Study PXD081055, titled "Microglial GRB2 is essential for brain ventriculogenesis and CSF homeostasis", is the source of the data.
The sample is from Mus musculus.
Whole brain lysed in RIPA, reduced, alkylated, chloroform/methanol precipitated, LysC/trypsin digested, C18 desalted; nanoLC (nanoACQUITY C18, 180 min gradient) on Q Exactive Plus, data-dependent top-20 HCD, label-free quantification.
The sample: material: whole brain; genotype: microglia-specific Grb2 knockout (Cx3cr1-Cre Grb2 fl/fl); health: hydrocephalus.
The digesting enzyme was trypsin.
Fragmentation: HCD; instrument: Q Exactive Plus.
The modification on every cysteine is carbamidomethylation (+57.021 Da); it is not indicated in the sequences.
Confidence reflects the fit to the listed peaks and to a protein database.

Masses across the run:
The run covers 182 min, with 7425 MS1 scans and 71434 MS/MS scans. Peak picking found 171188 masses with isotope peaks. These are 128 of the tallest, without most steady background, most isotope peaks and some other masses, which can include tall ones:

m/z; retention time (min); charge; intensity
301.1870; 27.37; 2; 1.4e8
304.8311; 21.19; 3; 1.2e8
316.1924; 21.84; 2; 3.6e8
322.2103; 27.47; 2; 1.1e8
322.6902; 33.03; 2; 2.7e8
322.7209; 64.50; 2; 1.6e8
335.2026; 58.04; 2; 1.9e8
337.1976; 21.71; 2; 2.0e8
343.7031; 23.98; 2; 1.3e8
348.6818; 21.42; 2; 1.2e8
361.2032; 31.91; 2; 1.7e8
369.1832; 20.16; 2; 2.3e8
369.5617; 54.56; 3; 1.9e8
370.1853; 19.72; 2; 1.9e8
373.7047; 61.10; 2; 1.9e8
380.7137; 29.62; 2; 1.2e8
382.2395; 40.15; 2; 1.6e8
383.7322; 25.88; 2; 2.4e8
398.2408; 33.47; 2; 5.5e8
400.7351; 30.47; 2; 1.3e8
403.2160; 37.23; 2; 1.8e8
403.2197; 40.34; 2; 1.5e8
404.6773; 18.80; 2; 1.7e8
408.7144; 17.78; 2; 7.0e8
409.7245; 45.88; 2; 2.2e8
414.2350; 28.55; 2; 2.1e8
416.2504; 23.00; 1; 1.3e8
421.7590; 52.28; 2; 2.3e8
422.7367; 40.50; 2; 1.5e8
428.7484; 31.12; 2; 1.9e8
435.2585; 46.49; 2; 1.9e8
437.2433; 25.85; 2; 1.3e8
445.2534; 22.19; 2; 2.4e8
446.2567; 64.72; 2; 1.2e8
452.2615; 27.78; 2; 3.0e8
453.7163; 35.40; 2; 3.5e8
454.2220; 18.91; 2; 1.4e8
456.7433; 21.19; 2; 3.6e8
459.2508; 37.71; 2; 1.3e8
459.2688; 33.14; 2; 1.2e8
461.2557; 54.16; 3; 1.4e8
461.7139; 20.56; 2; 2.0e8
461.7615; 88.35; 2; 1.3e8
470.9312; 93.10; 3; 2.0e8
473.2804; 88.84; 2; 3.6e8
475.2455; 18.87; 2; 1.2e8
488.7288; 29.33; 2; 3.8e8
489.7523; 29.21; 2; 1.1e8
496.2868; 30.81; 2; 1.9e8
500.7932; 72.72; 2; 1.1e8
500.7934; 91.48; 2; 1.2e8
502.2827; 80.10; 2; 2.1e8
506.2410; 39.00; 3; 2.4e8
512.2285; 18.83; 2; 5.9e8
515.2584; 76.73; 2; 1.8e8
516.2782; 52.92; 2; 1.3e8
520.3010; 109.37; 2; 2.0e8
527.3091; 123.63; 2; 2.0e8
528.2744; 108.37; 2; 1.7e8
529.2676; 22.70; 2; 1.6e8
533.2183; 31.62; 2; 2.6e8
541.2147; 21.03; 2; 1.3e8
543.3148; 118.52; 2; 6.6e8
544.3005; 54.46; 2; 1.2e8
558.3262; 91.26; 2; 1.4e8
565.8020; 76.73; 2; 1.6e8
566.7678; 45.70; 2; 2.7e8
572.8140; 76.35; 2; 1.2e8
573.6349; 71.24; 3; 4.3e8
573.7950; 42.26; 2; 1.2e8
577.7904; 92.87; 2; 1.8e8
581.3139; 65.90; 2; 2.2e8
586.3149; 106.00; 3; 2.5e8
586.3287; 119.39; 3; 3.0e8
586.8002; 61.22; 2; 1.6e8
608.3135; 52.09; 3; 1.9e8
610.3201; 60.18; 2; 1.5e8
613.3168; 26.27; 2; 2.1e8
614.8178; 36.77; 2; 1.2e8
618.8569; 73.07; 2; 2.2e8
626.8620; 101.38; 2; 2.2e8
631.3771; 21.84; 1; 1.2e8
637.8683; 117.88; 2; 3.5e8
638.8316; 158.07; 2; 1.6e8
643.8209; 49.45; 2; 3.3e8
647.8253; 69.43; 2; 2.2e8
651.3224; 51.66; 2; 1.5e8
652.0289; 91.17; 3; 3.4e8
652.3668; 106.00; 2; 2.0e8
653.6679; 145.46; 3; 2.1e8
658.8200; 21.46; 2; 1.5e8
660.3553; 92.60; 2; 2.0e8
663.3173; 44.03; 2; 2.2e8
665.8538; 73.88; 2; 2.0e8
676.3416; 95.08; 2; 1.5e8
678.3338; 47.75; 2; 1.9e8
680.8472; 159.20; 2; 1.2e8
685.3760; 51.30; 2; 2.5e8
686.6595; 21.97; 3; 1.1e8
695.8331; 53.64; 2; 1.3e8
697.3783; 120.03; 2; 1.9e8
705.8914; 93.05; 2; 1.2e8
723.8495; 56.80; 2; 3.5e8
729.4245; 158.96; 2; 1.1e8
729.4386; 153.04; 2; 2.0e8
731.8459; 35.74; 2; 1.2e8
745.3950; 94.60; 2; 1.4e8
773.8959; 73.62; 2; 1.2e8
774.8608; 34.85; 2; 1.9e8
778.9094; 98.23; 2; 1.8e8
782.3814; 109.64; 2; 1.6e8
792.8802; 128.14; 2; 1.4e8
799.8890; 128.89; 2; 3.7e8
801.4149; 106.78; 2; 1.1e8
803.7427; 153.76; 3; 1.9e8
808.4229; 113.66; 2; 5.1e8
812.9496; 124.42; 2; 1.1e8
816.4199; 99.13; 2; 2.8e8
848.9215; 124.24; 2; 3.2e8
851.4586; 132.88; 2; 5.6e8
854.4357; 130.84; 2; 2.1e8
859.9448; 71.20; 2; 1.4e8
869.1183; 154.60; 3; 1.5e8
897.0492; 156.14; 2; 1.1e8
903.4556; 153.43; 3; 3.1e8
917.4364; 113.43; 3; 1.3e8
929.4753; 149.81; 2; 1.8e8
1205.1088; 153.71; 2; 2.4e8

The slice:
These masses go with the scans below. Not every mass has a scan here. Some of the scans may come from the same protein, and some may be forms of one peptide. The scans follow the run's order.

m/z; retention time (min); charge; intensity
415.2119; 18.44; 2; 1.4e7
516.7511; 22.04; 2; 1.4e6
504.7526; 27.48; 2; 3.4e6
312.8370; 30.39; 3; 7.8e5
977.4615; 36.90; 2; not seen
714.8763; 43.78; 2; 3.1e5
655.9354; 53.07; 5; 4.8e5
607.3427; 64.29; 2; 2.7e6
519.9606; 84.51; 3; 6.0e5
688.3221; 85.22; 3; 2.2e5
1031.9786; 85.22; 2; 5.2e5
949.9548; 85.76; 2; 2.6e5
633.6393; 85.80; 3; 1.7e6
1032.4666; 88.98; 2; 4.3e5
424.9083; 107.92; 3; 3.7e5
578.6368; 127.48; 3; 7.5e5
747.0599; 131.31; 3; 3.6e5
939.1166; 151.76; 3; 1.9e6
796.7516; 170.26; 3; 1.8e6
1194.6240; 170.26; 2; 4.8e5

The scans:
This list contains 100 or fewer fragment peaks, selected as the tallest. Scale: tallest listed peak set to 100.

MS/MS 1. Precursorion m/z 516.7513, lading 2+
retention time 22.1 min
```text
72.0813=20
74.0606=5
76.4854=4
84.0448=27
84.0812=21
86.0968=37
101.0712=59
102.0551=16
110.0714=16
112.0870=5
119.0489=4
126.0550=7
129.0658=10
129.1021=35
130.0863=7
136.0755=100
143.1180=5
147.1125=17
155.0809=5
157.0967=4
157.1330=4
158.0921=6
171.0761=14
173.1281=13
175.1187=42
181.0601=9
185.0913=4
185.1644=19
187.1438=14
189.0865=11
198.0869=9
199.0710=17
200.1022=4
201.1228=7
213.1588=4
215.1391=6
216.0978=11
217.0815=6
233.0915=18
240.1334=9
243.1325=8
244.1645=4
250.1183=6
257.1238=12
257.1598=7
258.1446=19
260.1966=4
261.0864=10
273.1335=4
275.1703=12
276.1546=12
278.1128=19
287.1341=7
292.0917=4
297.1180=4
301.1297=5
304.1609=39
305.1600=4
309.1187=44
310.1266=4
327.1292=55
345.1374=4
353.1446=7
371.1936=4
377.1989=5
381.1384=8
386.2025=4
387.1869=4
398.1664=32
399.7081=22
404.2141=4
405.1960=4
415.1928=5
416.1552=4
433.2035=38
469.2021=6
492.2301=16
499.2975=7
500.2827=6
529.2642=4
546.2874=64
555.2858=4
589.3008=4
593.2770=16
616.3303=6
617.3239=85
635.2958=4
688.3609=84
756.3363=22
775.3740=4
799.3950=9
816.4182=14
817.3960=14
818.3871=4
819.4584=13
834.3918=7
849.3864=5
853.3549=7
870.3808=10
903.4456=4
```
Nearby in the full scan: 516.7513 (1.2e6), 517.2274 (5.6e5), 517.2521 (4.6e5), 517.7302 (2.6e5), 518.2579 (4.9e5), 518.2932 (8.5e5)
Rank 1: ESQAALEER (confident, 99%)
Protein: Protein O-GlcNAcase (Oga, Q9EQQ9)
Explained peaks:
y1 175.1187
y2 304.1609
y3 433.2035
y4 546.2874
y5 617.3239
y6 688.3609
y7 816.4182
y8 903.4456
b2 217.0815
b3 345.1374
y1-NH3 158.0921
y2-NH3 287.1341
y3-H2O 415.1928
y4-NH3 529.2642
y7-NH3 799.3950
y7-H2O²⁺ 399.7081
b2-H2O 199.0710
b3-H2O 327.1292
b4-H2O 398.1664
b5-H2O 469.2021
a1 102.0551
a2 189.0865
int. SQ-H2O 198.0869
int. QA 200.1022
int. LE-CO 215.1391
int. SQ 216.0978
int. LE 243.1325
immonium E-H2O 84.0448
immonium L/I 86.0968
immonium Q 101.0712
immonium R-NH3 112.0870
Probably co-isolated: YNYTSEEK/2 at m/z 517.23, with y1 147.1125, y2 276.1546, b2 278.1128, y3 405.1960, y4 492.2301, y5 593.2770, y6 756.3363, y7 870.3808

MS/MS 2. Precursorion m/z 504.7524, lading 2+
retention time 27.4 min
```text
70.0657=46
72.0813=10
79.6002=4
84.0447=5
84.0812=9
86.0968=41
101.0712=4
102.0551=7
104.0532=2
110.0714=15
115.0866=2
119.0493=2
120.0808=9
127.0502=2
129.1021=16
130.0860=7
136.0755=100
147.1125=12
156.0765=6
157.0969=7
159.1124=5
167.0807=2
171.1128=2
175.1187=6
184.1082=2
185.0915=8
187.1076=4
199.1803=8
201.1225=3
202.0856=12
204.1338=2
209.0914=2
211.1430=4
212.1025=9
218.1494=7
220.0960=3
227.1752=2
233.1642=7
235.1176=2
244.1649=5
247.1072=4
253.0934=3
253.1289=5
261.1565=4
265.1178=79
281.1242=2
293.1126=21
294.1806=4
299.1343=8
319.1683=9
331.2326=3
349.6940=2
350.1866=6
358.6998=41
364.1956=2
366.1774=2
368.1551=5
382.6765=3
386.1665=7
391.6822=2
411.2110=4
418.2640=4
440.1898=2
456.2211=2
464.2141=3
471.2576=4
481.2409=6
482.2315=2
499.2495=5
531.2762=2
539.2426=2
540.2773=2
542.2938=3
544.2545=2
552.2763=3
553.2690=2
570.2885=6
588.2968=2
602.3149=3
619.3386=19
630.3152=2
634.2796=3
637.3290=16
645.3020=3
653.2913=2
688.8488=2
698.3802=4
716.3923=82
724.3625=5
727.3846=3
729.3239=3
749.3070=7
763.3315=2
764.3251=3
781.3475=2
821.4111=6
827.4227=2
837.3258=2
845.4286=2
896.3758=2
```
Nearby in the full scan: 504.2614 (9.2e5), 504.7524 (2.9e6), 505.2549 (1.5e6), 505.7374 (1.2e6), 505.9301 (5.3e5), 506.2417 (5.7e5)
Rank 1: YEPNSSLAK (confident, 99%)
Protein: 1-phosphatidylinositol 4,5-bisphosphate phosphodiesterase beta-1 (Plcb1, Q9Z1B3)
Explained peaks:
y1 147.1125
y2 218.1494
y3 331.2326
y4 418.2640
y6 619.3386
y7 716.3923
y7²⁺ 358.6998
y8 845.4286
b2 293.1126
y1-H2O 129.1021
y1-NH3 130.0860
y2-NH3 201.1225
y6-NH3 602.3149
y7-H2O 698.3802
y7-H2O²⁺ 349.6940
y7-NH3²⁺ 350.1866
y8-H2O 827.4227
a2 265.1178
int. PN-CO 184.1082
int. PN 212.1025
int. PNS-H2O 281.1242
int. PNS 299.1343
int. PNSS 386.1665
int. PNSSL 499.2495
int. PNSSLA 570.2885
immonium P 70.0657
immonium E-H2O 84.0447
immonium K-NH3 84.0812
immonium L/I 86.0968
immonium E 102.0551
immonium Y 136.0755

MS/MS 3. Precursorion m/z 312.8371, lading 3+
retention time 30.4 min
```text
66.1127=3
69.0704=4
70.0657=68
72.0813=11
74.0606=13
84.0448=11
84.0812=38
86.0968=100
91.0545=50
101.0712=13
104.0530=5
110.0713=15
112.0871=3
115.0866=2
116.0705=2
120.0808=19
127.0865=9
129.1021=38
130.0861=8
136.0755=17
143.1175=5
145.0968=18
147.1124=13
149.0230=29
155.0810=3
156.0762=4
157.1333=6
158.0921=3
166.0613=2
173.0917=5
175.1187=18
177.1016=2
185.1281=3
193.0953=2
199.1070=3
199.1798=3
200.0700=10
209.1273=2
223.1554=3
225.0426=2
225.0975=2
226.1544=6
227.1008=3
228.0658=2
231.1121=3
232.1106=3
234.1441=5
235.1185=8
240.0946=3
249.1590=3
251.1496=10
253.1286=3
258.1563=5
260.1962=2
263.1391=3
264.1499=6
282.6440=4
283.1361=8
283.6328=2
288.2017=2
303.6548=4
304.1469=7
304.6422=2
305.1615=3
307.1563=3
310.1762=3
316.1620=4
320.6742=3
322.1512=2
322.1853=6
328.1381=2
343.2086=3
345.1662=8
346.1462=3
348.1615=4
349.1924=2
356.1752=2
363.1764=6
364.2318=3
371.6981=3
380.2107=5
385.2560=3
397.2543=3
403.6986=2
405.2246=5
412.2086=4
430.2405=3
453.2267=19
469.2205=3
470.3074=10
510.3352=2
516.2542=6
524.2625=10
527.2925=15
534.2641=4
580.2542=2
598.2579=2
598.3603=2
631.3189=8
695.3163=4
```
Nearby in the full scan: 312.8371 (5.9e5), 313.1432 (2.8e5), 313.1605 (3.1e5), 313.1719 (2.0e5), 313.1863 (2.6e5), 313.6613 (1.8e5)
Rank 1: LKPEFM[Oxidation]R (confident, 99%)
Protein: 1-phosphatidylinositol 4,5-bisphosphate phosphodiesterase beta-1 (Plcb1, Q9Z1B3) (or a close relative)
Explained peaks:
y1 175.1187
y2 322.1512
y3 469.2205
y4 598.2579
y5 695.3163
y5²⁺ 348.1615
y6²⁺ 412.2086
y1-NH3 158.0921
y2-CH4SO 258.1563
y3-CH4SO 405.2246
y4-CH4SO 534.2641
y4-H2O 580.2542
y5-CH4SO 631.3189
y5-CH4SO²⁺ 316.1620
y6-CH4SO²⁺ 380.2107
y6-NH3²⁺ 403.6986
precursor-NH3³⁺ 307.1563
immonium P 70.0657
immonium E-H2O 84.0448
immonium K-NH3 84.0812
immonium L/I 86.0968
immonium M 104.0530
immonium R-NH3 112.0871
immonium F 120.0808

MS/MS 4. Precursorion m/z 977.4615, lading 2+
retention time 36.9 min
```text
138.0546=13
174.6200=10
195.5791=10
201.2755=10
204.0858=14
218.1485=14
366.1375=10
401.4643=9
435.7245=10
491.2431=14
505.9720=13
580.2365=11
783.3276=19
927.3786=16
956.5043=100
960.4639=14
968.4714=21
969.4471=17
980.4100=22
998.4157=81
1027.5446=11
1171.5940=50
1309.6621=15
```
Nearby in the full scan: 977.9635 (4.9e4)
Rank 1: ISEDSNHGSAPPSLASDAAK (probable, 90%)
Protein: 1-phosphatidylinositol 4,5-bisphosphate phosphodiesterase beta-1 (Plcb1, Q9Z1B3)
Explained peaks:
y2 218.1485
y5 491.2431
y10 956.5043
y11 1027.5446
y13 1171.5940
b7 783.3276
b9 927.3786
b10 998.4157
b10-H2O 980.4100

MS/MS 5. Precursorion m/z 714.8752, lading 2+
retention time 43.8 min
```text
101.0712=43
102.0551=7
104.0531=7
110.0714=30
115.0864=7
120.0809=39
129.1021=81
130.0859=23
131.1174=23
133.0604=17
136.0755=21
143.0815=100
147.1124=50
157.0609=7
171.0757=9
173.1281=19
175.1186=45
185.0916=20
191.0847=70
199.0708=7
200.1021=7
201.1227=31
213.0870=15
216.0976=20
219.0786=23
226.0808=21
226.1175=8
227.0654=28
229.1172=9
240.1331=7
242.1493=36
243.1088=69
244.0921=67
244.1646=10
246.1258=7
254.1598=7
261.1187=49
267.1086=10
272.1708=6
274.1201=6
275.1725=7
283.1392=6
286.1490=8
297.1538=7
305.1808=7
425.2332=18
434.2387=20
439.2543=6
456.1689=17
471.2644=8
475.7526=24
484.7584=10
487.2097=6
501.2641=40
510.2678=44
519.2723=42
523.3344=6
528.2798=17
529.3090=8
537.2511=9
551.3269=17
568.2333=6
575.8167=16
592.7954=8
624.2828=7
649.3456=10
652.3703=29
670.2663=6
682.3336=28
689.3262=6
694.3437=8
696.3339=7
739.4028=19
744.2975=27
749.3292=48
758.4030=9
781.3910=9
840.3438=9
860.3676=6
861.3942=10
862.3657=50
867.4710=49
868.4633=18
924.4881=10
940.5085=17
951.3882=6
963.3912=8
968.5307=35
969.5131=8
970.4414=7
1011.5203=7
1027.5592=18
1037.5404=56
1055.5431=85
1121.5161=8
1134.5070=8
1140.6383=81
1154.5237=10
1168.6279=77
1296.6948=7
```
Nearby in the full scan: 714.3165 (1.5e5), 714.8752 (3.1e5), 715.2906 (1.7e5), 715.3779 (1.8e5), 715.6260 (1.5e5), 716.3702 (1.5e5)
Rank 1: no confident match

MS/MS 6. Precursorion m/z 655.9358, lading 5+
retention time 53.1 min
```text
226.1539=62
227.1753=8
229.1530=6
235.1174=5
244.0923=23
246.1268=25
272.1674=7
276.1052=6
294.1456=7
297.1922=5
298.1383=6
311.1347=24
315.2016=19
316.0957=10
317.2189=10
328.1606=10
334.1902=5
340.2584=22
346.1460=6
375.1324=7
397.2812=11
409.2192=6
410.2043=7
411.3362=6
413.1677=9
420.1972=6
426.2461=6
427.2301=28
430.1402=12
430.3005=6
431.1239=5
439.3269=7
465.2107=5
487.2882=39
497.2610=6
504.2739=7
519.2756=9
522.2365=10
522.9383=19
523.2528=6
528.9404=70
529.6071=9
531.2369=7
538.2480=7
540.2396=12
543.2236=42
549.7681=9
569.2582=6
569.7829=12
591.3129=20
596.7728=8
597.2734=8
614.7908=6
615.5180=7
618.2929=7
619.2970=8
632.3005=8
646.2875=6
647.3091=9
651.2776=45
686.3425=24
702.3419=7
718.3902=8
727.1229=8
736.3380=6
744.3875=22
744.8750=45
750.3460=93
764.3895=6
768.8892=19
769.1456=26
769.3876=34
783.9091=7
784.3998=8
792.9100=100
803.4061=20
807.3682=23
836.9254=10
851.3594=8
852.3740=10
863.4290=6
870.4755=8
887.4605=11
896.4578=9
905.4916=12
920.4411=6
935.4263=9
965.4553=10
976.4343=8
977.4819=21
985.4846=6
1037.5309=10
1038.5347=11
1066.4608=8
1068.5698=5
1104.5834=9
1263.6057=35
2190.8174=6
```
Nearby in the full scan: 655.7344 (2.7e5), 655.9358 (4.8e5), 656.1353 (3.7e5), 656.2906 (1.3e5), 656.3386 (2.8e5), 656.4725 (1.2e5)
Rank 1: TTPAEN[Deamidated]GVNHTASLAPKPPSQAPHSQPAPGSVK at M+1 (likely, 70%) or TTPAENGVN[Deamidated]HTASLAPKPPSQAPHSQPAPGSVK at M+1 (unlikely, 10%)
Protein: 1-phosphatidylinositol 4,5-bisphosphate phosphodiesterase beta-1 (Plcb1, Q9Z1B3)
Explained peaks (best match):
y5 487.2882
y9 870.4755
y10²⁺ 504.2739
y11 1104.5834
y15²⁺ 744.3875
y16²⁺ 792.9100
y16³⁺ 528.9404
y18²⁺ 905.4916
y27³⁺ 887.4605
y2-NH3 229.1530
y3-H2O 315.2016
y9-NH3²⁺ 427.2301
y16-H2O²⁺ 783.9091
y16-NH3²⁺ 784.3998
b17-H2O²⁺ 836.9254
b20-H2O²⁺ 977.4819
int. APK 297.1922
int. PAE 298.1383
int. PPSQ 410.2043
int. PAEN[Deamidated] 413.1677
int. PAEN[Deamidated]GV 569.2582

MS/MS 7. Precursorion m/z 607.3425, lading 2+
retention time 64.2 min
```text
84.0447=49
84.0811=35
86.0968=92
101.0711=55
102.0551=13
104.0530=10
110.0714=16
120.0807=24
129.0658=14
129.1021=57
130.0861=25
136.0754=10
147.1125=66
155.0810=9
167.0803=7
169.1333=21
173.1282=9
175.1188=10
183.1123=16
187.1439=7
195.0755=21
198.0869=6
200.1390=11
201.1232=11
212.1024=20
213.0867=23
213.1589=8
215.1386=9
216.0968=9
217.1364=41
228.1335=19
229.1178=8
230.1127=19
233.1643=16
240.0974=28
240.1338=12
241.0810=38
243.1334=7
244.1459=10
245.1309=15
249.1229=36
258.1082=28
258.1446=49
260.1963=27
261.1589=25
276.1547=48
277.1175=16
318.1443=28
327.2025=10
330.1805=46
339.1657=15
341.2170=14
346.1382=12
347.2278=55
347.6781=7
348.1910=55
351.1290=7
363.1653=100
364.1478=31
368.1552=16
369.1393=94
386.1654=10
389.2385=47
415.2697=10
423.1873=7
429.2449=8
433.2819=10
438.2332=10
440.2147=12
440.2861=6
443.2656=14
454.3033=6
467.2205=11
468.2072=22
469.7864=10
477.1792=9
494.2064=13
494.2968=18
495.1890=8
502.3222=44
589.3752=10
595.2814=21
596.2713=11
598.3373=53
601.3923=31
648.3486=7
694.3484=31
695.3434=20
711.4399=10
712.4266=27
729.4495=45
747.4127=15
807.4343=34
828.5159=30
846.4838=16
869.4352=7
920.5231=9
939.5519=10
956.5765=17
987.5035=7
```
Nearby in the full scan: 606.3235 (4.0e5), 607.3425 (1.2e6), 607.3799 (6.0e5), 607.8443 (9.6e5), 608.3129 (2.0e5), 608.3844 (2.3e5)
Rank 1: QEQVQVLIEK (confident, 99%)
Protein: 1-phosphatidylinositol 4,5-bisphosphate phosphodiesterase beta-1 (Plcb1, Q9Z1B3)
Explained peaks:
y1 147.1125
y2 276.1547
y3 389.2385
y4 502.3222
y5 601.3923
y6 729.4495
y7 828.5159
y8 956.5765
b2 258.1082
b3 386.1654
y1-H2O 129.1021
y1-NH3 130.0861
y2-H2O 258.1446
y6-H2O 711.4399
y6-NH3 712.4266
y8-NH3 939.5519
y8-H2O²⁺ 469.7864
b2-H2O 240.0974
b2-NH3 241.0810
b3-H2O 368.1552
b3-NH3 369.1393
b4-H2O 467.2205
b4-NH3 468.2072
b5-H2O 595.2814
b5-NH3 596.2713
b6-H2O 694.3484
b7-H2O 807.4343
b8-H2O 920.5231
a1 101.0711
a2 230.1127
precursor-H2O²⁺ 598.3373
int. QV-CO 200.1390
int. VL 213.1589
int. IE-CO 215.1386
int. QV 228.1335
int. IE 243.1334
int. VQV 327.2025
int. QVL 341.2170
int. VQVL 440.2861
int. QVLI 454.3033
immonium E-H2O 84.0447
immonium K-NH3 84.0811
immonium L/I 86.0968
immonium E 102.0551

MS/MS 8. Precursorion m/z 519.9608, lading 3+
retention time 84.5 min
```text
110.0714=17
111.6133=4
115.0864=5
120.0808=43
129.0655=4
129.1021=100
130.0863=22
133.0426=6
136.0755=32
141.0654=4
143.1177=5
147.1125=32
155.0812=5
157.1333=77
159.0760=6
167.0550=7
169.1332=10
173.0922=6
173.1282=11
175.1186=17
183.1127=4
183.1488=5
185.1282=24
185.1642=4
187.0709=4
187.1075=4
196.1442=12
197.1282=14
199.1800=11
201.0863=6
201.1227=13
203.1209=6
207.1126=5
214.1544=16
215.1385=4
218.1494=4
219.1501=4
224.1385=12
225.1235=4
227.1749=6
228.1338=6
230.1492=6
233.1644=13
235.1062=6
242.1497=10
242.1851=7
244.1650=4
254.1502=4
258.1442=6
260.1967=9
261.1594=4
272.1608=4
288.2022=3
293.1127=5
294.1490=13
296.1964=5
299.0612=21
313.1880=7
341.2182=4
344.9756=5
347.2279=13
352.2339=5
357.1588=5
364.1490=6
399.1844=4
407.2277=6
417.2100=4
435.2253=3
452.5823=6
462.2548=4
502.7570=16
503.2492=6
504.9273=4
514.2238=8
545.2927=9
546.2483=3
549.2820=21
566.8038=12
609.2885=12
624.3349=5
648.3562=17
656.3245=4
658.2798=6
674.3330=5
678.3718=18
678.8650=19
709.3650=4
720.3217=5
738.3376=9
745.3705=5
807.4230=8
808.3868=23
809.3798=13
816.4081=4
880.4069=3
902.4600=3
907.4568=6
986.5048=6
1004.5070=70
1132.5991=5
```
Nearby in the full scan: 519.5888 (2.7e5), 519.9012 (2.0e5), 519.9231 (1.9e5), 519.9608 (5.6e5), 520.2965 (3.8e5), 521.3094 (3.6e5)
Rank 1: ALQLKPVCVSDSLK (confident, 99%)
Protein: 1-phosphatidylinositol 4,5-bisphosphate phosphodiesterase beta-1 (Plcb1, Q9Z1B3)
Explained peaks:
y1 147.1125
y2 260.1967
y3 347.2279
y4 462.2548
y5 549.2820
y6 648.3562
y7 808.3868
y8 907.4568
y9 1004.5070
y9²⁺ 502.7570
y10 1132.5991
y10²⁺ 566.8038
b2 185.1282
b3 313.1880
y1-H2O 129.1021
y1-NH3 130.0863
y2-H2O 242.1851
y9-H2O 986.5048
y12-H2O²⁺ 678.3718
y12-NH3²⁺ 678.8650
a2 157.1333
int. PVC 357.1588
immonium C(cam) 133.0426

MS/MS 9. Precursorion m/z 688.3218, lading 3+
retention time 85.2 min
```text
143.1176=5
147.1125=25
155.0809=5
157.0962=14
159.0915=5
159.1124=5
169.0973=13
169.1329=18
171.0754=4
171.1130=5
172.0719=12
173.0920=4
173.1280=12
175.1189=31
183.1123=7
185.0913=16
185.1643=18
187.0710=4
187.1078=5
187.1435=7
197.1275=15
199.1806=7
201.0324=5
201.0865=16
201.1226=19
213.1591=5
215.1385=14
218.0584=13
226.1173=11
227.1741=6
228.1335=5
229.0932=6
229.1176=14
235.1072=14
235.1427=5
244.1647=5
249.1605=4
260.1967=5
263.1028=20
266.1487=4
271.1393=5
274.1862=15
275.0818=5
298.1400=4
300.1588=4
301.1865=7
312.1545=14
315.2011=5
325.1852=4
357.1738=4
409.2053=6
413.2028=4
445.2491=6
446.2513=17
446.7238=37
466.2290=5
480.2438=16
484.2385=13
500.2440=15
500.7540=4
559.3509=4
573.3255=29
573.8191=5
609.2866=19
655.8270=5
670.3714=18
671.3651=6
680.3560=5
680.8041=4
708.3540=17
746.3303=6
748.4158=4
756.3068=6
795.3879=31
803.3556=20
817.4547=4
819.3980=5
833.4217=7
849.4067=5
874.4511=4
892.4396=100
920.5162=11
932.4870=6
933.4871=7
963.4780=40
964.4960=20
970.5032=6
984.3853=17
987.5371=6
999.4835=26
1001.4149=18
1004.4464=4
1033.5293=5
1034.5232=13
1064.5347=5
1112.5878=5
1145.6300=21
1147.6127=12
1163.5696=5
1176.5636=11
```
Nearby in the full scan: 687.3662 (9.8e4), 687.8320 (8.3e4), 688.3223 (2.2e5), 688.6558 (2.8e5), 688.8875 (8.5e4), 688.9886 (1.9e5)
Rank 1: GCGEVNGVNGGVAPSVEAFDK (confident, 99%)
Protein: Adenylyl cyclase-associated protein 2 (Cap2, Q9CYT6)
Explained peaks:
y1 147.1125
y3 409.2053
y4 480.2438
y5 609.2866
y6 708.3540
y7 795.3879
y8 892.4396
y8²⁺ 446.7238
y9 963.4780
b2 218.0584
b3 275.0818
b11 1001.4149
b11-NH3 984.3853
int. GVA 228.1335
int. NGG 229.0932
int. VNG 271.1393
int. GVAP 325.1852
int. PSVE 413.2028
int. PSVEA 484.2385

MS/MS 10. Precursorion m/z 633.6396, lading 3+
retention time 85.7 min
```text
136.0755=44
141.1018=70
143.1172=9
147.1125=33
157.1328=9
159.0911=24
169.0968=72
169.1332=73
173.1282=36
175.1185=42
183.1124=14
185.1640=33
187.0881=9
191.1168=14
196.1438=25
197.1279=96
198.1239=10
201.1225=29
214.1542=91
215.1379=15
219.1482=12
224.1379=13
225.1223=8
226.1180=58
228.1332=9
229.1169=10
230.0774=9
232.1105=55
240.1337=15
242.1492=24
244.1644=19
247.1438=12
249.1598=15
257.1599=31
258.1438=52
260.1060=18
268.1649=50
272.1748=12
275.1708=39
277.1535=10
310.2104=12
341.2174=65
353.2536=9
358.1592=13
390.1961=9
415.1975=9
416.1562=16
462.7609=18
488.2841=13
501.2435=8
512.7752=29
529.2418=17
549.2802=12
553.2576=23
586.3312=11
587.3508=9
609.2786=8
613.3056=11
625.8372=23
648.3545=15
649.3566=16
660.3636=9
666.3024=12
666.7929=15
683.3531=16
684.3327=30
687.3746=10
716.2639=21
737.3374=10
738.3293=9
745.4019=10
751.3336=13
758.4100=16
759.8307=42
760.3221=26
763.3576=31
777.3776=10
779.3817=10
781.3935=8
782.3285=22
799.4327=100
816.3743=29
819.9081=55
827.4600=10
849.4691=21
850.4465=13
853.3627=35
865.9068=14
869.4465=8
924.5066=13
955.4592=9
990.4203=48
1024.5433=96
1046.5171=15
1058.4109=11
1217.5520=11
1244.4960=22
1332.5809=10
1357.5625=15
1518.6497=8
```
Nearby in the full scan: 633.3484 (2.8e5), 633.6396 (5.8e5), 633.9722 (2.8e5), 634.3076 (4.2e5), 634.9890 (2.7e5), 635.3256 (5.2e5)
Rank 1: APVIWDNIHANDYDQK (confident, 99%)
Protein: Protein O-GlcNAcase (Oga, Q9EQQ9)
Explained peaks:
y1 147.1125
y2 275.1708
y3 390.1961
y4 553.2576
y6 782.3285
y7 853.3627
y8 990.4203
y10 1217.5520
y10²⁺ 609.2786
y11 1332.5809
y11²⁺ 666.7929
y12 1518.6497
y12²⁺ 759.8307
y13²⁺ 816.3743
y14²⁺ 865.9068
b2 169.0968
b3 268.1649
y2-H2O 257.1599
y2-NH3 258.1438
y3-NH3²⁺ 187.0881
a2 141.1018
int. PVI 310.2104
int. IWD 415.1975
int. WDN 416.1562
int. IWDN 529.2418
immonium Y 136.0755
immonium W 159.0911

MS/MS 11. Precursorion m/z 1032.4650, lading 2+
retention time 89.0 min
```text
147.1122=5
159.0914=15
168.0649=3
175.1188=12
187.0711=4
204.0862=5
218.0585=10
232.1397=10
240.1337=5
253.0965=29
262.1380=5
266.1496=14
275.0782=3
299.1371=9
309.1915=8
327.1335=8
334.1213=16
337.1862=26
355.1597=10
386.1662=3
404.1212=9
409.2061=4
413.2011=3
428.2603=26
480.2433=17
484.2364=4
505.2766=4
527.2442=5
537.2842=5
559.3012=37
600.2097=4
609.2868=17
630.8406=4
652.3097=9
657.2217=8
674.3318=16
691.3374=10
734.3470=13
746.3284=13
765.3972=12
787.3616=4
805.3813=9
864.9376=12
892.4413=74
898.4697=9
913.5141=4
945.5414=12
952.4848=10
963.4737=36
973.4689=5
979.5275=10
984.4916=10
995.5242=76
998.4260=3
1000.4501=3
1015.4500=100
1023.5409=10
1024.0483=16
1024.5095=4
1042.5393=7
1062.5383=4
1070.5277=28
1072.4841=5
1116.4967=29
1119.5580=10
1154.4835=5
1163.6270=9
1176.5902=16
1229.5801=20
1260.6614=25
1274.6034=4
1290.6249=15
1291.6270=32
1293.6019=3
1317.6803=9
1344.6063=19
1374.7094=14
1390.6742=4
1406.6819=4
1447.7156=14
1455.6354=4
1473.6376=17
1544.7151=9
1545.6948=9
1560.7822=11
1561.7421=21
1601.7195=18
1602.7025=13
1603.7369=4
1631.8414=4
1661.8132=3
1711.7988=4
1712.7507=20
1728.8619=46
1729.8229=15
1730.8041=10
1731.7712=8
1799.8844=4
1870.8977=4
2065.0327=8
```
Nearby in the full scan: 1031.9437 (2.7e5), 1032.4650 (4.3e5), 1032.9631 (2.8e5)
Against scan 9, this peptide measures about 0.97 Da heavier. The peaks in common include scan 9's b2, b3, y1, y3, y4, y5, y8 and y9.
Rank 1: GCGEVNGVN[Deamidated]GGVAPSVEAFDK (probable, 85%)
Protein: Adenylyl cyclase-associated protein 2 (Cap2, Q9CYT6)
Explained peaks:
y1 147.1122
y2 262.1380
y3 409.2061
y4 480.2433
y5 609.2868
y8 892.4413
y9 963.4737
y10 1062.5383
y11 1119.5580
y12 1176.5902
y13 1291.6270
y14 1390.6742
y15 1447.7156
y16 1561.7421
b2 218.0585
b3 275.0782
b4 404.1212
b16 1455.6354
y6-NH3 691.3374
y13-NH3 1274.6034
y16-NH3 1544.7151
b6-NH3 600.2097
b7-NH3 657.2217
b13-H2O 1154.4835
int. NGVN[Deamidated] 386.1662
int. PSVE 413.2011
int. PSVEA 484.2364

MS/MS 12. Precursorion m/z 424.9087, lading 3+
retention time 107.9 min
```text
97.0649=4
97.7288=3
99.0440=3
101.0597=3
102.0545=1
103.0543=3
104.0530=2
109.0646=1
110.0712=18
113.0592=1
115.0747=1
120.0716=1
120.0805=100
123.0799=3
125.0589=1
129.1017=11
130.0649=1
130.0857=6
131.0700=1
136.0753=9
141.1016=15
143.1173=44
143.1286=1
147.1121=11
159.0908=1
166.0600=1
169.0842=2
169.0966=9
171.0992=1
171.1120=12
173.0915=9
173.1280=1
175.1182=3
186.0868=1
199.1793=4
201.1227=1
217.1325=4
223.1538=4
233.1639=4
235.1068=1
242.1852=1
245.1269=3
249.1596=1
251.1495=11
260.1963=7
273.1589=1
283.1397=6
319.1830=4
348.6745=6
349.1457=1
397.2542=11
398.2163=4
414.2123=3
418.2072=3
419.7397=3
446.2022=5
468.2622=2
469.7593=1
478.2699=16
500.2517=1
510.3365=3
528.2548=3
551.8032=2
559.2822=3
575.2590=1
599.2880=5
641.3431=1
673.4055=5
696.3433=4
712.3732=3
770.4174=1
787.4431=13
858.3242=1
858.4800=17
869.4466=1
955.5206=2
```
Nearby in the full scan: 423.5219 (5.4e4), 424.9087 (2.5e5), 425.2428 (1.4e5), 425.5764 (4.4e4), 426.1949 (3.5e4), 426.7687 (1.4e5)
Rank 1: GLFPANYIHLK (confident, 99%)
Protein: Dedicator of cytokinesis protein 3 (Dock3, Q8CIQ7)
Explained peaks:
y1 147.1121
y2 260.1963
y3 397.2542
y4 510.3365
y5 673.4055
y6 787.4431
y7 858.4800
y8²⁺ 478.2699
y8³⁺ 319.1830
y9²⁺ 551.8032
b2 171.1120
y1-H2O 129.1017
y1-NH3 130.0857
y2-H2O 242.1852
y6-NH3 770.4174
y8-NH3²⁺ 469.7593
b5-H2O 468.2622
a2 143.1173
int. PA-CO 141.1016
int. PA 169.0966
int. AN 186.0868
int. FP-CO 217.1325
int. IH-CO 223.1538
int. FP 245.1269
int. IH 251.1495
int. PAN 283.1397
int. YIH 414.2123
int. PANY 446.2022
int. NYIH 528.2548
int. PANYI 559.2822
int. PANYIH 696.3433
immonium H 110.0712
immonium F 120.0805
immonium Y 136.0753

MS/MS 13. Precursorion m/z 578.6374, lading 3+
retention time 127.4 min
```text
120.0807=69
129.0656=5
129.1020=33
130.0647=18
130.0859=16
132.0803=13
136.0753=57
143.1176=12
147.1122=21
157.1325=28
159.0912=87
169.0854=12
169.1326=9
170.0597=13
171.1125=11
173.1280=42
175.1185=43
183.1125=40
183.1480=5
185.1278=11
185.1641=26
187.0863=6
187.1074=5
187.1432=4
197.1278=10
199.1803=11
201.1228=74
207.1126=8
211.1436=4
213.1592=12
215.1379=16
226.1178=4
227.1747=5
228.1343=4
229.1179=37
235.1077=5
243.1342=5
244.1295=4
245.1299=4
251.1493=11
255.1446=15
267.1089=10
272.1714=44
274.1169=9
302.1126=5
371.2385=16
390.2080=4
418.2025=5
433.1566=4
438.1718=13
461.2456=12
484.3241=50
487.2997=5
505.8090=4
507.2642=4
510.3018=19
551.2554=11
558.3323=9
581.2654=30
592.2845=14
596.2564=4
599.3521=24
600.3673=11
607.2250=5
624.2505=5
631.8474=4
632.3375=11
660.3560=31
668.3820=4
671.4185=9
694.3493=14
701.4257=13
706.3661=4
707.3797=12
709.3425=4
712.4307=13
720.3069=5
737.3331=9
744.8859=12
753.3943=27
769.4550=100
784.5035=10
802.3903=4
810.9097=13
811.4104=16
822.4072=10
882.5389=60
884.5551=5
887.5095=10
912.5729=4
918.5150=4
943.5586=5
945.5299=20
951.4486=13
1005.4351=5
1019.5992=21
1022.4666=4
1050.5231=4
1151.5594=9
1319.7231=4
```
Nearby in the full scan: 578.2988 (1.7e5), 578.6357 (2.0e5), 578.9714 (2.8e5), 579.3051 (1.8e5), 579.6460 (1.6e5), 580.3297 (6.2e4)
Rank 1: LDWGNEHLGLDLVPR (confident, 99%)
Protein: Dedicator of cytokinesis protein 3 (Dock3, Q8CIQ7)
Explained peaks:
y1 175.1185
y2 272.1714
y3 371.2385
y4 484.3241
y5 599.3521
y6 712.4307
y7 769.4550
y8 882.5389
y9 1019.5992
y9²⁺ 510.3018
y11²⁺ 631.8474
y12²⁺ 660.3560
y13²⁺ 753.3943
y14²⁺ 810.9097
b2 229.1179
b9 1022.4666
y2-NH3 255.1446
y13-NH3²⁺ 744.8859
y14-NH3²⁺ 802.3903
b9-NH3 1005.4351
a2 201.1228
int. LG-CO 143.1176
int. VP-CO 169.1326
int. LG 171.1125
int. LV-CO 185.1641
int. VP 197.1278
int. LV 213.1592
int. HL 251.1493
int. EH 267.1089
int. DW-CO 274.1169
int. DW 302.1126
int. GNEH 438.1718
immonium W 159.0912
y14²⁺+i 811.4104

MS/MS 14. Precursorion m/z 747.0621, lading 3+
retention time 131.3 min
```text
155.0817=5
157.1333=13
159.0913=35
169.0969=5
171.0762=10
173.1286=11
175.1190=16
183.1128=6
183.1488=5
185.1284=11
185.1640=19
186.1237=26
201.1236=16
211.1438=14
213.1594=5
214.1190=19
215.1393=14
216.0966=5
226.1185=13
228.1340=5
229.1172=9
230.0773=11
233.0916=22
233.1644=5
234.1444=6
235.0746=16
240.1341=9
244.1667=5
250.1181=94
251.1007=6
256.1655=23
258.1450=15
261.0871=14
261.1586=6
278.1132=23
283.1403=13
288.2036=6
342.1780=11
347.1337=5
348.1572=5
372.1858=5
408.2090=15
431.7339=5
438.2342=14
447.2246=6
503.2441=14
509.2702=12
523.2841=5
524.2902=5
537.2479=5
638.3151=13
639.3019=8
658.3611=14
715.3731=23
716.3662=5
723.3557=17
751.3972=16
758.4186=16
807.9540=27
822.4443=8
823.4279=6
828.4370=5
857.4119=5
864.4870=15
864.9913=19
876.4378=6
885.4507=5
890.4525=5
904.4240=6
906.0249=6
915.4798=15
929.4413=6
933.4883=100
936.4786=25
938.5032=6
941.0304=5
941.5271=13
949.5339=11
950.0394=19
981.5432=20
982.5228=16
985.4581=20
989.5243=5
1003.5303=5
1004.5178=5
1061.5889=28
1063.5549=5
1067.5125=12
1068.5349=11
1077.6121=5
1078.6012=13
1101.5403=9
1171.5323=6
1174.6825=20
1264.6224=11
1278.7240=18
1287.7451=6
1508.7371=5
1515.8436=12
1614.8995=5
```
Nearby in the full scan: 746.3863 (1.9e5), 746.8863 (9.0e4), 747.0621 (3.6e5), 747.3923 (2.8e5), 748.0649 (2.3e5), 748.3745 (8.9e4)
Rank 1: NYSM[Oxidation]IVNNLLKPISVESSSK (confident, 99%)
Protein: Calcyclin-binding protein (Cacybp, Q9CXW3)
Explained peaks:
y2 234.1444
y4 408.2090
y5 537.2479
y7 723.3557
y9 933.4883
y10 1061.5889
y11 1174.6825
y12 1287.7451
y14 1515.8436
y14²⁺ 758.4186
y15 1614.8995
y15²⁺ 807.9540
y16²⁺ 864.4870
y18²⁺ 981.5432
b2 278.1132
b18²⁺ 1003.5303
y9-H2O 915.4798
y18-CH4SO²⁺ 949.5339
b2-NH3 261.0871
b3-H2O 347.1337
a2 250.1181
int. NNL 342.1780
int. SM[Oxidation]I 348.1572
int. SM[Oxidation]IV 447.2246
y16²⁺+i 864.9913
y18-CH4SO²⁺+i 950.0394

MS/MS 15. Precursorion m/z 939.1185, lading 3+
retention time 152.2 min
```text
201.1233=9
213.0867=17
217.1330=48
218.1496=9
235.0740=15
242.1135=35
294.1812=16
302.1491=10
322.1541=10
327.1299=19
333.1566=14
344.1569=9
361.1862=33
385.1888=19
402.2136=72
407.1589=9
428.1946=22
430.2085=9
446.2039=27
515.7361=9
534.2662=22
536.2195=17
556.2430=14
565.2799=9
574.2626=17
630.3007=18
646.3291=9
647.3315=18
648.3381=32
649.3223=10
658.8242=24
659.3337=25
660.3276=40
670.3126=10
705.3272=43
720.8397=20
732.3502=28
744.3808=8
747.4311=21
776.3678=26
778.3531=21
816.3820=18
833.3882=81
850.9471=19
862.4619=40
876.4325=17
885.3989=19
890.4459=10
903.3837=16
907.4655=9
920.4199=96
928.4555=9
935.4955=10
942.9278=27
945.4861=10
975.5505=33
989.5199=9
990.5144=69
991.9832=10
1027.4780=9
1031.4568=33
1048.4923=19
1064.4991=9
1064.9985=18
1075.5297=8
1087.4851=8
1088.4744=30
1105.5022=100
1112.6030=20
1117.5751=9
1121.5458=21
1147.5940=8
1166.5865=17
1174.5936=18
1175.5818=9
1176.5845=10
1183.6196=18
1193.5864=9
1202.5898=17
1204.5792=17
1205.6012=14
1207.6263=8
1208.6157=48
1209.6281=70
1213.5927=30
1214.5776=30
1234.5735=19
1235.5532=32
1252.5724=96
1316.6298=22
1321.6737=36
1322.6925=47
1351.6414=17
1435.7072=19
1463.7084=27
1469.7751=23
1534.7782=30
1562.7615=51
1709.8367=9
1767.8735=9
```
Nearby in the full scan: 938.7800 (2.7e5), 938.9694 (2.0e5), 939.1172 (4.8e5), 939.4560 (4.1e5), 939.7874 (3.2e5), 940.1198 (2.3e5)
Rank 1: unknown

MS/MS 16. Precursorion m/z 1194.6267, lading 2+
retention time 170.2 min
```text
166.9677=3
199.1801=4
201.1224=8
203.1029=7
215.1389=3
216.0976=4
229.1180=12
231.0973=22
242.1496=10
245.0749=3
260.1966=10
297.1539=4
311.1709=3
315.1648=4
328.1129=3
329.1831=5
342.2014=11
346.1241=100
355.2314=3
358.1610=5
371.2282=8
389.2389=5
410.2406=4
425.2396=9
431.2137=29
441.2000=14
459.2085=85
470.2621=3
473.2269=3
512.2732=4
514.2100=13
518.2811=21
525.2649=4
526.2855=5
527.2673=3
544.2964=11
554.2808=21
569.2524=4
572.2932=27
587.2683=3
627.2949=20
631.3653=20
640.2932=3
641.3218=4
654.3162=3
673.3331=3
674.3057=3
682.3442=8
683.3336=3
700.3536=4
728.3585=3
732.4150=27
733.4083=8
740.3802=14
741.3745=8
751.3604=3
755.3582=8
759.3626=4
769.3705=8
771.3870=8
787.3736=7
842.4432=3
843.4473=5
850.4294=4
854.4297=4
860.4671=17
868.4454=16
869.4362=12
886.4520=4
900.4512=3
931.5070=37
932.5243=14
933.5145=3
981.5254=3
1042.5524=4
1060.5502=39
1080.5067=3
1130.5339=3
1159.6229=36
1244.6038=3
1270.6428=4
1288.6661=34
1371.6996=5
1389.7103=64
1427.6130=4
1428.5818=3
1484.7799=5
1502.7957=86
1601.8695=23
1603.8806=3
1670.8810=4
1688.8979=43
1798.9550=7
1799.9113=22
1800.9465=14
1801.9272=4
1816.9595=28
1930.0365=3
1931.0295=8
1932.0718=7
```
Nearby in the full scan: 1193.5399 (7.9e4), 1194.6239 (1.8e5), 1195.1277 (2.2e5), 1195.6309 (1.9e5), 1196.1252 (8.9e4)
Rank 1: TEDLIQSVLTEVEAQTIEELK (confident, 99%)
Protein: 1-phosphatidylinositol 4,5-bisphosphate phosphodiesterase beta-1 (Plcb1, Q9Z1B3)
Explained peaks:
y2 260.1966
y3 389.2389
y4 518.2811
y5 631.3653
y6 732.4150
y7 860.4671
y8 931.5070
y9 1060.5502
y10 1159.6229
y11 1288.6661
y12 1389.7103
y13 1502.7957
y14 1601.8695
y15 1688.8979
y16 1816.9595
y17 1930.0365
b2 231.0973
b3 346.1241
b4 459.2085
b5 572.2932
b6 700.3536
b8 886.4520
y3-H2O 371.2282
y7-NH3 843.4473
y11-H2O 1270.6428
y12-H2O 1371.6996
y13-H2O 1484.7799
y15-H2O 1670.8810
y16-H2O 1798.9550
y16-NH3 1799.9113
b3-H2O 328.1129
b4-H2O 441.2000
b5-H2O 554.2808
b6-H2O 682.3442
b7-H2O 769.3705
b8-H2O 868.4454
b9-H2O 981.5254
a2 203.1029
a4 431.2137
a5 544.2964
int. DL-CO 201.1224
int. LT 215.1389
int. QS 216.0976
int. DL 229.1180
int. IQ 242.1496
int. ED 245.0749
int. QSV-H2O 297.1539
int. IQS-H2O 311.1709
int. QSV 315.1648
int. IQS 329.1831
int. DLI 342.2014
int. LIQ 355.2314
int. EDL 358.1610
int. DLIQ 470.2621
int. TIEE 473.2269

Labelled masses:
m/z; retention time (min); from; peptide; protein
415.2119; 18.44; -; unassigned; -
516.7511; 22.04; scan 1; ESQAALEER; Oga
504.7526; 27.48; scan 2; YEPNSSLAK; Plcb1
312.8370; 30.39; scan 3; LKPEFM[Oxidation]R; Plcb1 (or a close relative)
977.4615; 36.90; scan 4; ISEDSNHGSAPPSLASDAAK; Plcb1
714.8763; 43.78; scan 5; unassigned; -
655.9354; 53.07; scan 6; TTPAEN[Deamidated]GVNHTASLAPKPPSQAPHSQPAPGSVK at M+1 (uncertain); Plcb1
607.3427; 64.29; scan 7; QEQVQVLIEK; Plcb1
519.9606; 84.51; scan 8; ALQLKPVCVSDSLK; Plcb1
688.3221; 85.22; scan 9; GCGEVNGVNGGVAPSVEAFDK; Cap2
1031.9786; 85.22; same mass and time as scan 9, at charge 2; GCGEVNGVNGGVAPSVEAFDK; Cap2
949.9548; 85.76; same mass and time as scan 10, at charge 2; APVIWDNIHANDYDQK; Oga
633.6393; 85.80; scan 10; APVIWDNIHANDYDQK; Oga
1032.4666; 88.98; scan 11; GCGEVNGVN[Deamidated]GGVAPSVEAFDK; Cap2
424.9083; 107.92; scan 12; GLFPANYIHLK; Dock3
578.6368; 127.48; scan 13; LDWGNEHLGLDLVPR; Dock3
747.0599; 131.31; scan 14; NYSM[Oxidation]IVNNLLKPISVESSSK; Cacybp
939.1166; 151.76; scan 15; unassigned; -
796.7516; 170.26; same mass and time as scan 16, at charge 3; TEDLIQSVLTEVEAQTIEELK; Plcb1
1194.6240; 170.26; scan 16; TEDLIQSVLTEVEAQTIEELK; Plcb1

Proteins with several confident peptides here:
- Scans 1 and 10: 2 peptides of Protein O-GlcNAcase (Oga, Q9EQQ9). These scans cover residues 5-13 and 274-289 of its 916 residues.
- Scans 2, 3, 4, 6, 7, 8 and 16: 7 peptides of 1-phosphatidylinositol 4,5-bisphosphate phosphodiesterase beta-1 (Plcb1, Q9Z1B3). These scans cover residues 10-23, 268-286, 650-656, 857-889, 894-914 and 1173-1192 of its 1216 residues. 1 of the peptides could also come from a close relative.
- Scans 12 and 13: 2 peptides of Dedicator of cytokinesis protein 3 (Dock3, Q8CIQ7). These scans cover residues 55-65 and 150-164 of its 2027 residues.